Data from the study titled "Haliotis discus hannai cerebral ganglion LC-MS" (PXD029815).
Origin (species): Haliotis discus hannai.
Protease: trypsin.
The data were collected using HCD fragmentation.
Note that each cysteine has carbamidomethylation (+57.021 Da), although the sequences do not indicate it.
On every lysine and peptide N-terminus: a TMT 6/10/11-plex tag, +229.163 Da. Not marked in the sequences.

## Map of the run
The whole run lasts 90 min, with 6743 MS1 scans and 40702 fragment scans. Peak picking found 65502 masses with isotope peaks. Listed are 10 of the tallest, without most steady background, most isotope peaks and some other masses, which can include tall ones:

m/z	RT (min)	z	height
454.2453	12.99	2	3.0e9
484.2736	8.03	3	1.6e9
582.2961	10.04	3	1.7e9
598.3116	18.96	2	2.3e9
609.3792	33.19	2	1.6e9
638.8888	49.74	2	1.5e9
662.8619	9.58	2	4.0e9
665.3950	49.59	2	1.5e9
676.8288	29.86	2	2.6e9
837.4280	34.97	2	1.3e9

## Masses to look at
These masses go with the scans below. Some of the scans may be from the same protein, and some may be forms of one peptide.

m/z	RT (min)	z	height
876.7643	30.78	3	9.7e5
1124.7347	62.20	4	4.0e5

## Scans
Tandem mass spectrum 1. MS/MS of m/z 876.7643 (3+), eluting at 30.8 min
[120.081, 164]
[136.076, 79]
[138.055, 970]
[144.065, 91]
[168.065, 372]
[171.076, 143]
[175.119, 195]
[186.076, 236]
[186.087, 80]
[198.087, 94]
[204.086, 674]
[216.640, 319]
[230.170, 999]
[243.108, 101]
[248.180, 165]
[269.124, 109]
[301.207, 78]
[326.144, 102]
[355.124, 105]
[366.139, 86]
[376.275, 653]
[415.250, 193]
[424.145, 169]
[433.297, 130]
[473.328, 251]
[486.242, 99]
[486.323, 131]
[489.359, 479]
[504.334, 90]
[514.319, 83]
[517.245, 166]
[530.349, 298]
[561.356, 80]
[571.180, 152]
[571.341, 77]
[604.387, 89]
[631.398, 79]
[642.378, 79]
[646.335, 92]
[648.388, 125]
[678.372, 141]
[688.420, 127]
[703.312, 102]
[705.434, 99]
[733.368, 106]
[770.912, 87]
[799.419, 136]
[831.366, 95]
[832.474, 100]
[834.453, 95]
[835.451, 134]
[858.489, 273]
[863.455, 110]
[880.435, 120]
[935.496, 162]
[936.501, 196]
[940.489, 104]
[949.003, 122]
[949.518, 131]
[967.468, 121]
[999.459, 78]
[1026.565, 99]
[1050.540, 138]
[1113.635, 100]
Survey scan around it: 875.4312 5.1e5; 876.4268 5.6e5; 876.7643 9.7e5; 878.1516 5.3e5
Interpreted peaks:
- 376.275: y(1) +K
- 489.359: y(2) +I
- 604.387: y(3) +D
- 705.434: y(4) +T
- 1026.565: y(7) +TGY
- 301.207: b(1) +A
- 415.250: b(2) +N
- 514.319: b(3) +V
- 571.341: b(4) +G
- 642.378: b(5) +A
- 733.368: y(12)-17^2
- 486.323: a(3)
- 138.055: oxonium HexNAc fragment
- 144.065: oxonium HexNAc fragment
- 168.065: oxonium HexNAc-2H2O
- 186.076: oxonium HexNAc-H2O
- 204.086: oxonium HexNAc
- 366.139: oxonium HexHexNAc
- 949.003: Y0^2
- 1050.540: Y1^2
- 186.087: internal AN
- 243.108: internal GAN
- 136.076: Imm-Y
- 230.170: intact tag
Candidate: ANVGAN[+730.2644]DTGYTDIK isolated at M+1 0.90

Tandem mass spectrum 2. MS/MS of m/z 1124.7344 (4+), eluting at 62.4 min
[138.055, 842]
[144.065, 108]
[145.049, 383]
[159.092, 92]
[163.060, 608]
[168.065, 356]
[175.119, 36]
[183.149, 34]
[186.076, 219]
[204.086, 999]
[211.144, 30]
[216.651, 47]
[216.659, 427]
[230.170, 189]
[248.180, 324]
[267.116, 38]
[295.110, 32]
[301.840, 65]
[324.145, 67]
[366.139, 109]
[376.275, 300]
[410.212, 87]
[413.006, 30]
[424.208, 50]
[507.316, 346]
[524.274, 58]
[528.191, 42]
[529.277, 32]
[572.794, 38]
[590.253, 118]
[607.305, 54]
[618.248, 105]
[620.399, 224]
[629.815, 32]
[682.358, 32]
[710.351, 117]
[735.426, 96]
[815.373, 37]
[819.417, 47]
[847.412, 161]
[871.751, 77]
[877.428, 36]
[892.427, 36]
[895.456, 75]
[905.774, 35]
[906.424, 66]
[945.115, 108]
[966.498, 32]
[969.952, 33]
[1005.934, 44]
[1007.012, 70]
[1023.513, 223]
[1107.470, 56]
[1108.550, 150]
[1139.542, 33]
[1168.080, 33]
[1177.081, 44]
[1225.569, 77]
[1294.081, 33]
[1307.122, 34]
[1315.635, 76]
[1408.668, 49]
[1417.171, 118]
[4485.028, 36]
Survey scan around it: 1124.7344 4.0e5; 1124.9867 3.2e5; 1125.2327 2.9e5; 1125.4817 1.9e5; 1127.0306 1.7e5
Interpreted peaks:
- 376.275: y(1) +K
- 507.316: y(2) +M
- 620.399: y(3) +I
- 735.426: y(4) +D
- 895.456: y(5) +C
- 966.498: y(6) +A
- 1023.513: y(7) +G
- 1225.569: y(9) +SD
- 892.427: y(14)^2
- 524.274: b(2) +MY
- 710.351: b(3) +W
- 847.412: b(4) +H
- 424.208: b(4)^2
- 529.277: b(6)^2 +PL
- 572.794: b(7)^2 +S
- 629.815: b(8)^2 +N
- 1005.934: b(15)^2
- 682.358: a(3)
- 819.417: a(4)
- 138.055: oxonium HexNAc fragment
- 144.065: oxonium HexNAc fragment
- 168.065: oxonium HexNAc-2H2O
- 186.076: oxonium HexNAc-H2O
- 204.086: oxonium HexNAc
- 366.139: oxonium HexHexNAc
- 528.191: oxonium Hex2HexNAc
- 877.428: Y0^3
- 945.115: Y1^3
- 1315.635: Y0^2
- 1417.171: Y1^2
- 183.149: internal PL-28
- 211.144: internal PL
- 324.145: internal WH
- 159.092: Imm-W
- 230.170: intact tag
Candidate: MYWHPLSN[+1864.6342]FSDGACDIMK isolated at M+1 0.90

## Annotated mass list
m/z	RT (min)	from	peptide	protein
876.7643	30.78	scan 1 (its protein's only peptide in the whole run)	ANVGAN[+730.2644]DTGYTDIK isolated at M+1	Cathepsin L (K7QTY9) (rests on one peptide)
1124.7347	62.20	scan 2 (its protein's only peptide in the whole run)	MYWHPLSN[+1864.6342]FSDGACDIMK isolated at M+1	Metalloprotease (A0A0E3IRT4) (rests on one peptide)